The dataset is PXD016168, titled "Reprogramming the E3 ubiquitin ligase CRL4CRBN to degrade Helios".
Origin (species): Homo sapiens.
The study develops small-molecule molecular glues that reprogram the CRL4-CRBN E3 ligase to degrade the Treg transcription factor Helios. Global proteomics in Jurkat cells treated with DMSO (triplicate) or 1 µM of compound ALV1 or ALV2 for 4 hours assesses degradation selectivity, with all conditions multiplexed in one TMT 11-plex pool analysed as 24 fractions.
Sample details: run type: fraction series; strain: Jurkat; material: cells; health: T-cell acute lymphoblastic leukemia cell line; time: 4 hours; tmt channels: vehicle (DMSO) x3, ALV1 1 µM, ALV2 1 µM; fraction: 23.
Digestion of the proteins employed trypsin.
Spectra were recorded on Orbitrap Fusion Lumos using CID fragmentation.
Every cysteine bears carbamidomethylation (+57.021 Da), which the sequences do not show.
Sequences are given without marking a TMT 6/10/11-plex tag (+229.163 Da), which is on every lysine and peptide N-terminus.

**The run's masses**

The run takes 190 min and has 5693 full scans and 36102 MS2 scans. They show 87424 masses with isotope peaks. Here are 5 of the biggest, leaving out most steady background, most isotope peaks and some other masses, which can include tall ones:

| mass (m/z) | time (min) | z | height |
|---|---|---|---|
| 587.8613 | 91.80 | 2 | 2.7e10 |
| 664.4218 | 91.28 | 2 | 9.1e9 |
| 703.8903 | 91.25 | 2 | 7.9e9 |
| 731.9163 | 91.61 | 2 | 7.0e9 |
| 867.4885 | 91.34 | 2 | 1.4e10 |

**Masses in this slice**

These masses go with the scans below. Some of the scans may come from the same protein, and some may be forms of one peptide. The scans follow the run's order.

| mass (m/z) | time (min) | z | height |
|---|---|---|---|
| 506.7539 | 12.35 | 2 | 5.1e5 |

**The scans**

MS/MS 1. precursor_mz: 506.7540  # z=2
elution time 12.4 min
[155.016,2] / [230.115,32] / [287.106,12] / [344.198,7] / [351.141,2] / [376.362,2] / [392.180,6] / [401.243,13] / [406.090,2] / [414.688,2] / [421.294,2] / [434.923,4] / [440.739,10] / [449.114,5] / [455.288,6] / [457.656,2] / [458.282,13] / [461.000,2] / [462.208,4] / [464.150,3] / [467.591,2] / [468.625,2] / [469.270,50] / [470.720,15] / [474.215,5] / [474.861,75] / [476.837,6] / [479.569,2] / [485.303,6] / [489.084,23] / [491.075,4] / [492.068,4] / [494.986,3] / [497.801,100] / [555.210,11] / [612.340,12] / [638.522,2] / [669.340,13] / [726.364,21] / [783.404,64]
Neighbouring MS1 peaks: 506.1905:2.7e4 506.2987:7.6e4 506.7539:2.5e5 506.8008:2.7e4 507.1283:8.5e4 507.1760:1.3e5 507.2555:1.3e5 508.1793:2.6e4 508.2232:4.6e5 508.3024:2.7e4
Fragment matches: 230.115 [y3+ +PGG]; 401.243 [b3+ +GGG]; 612.340 [b6+ +GPG]; 669.340 [b7+ +G]; 726.364 [b8+ +G]; 783.404 [b9+ +G]
Candidate peptides:
* GGGGPGGGGPGG, probability 0.85
* other, probability 0.15
Source protein: Far upstream element-binding protein 2 (KHSRP, Q92945)

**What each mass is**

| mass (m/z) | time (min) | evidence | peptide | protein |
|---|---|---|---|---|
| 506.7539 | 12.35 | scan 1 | GGGGPGGGGPGG | KHSRP |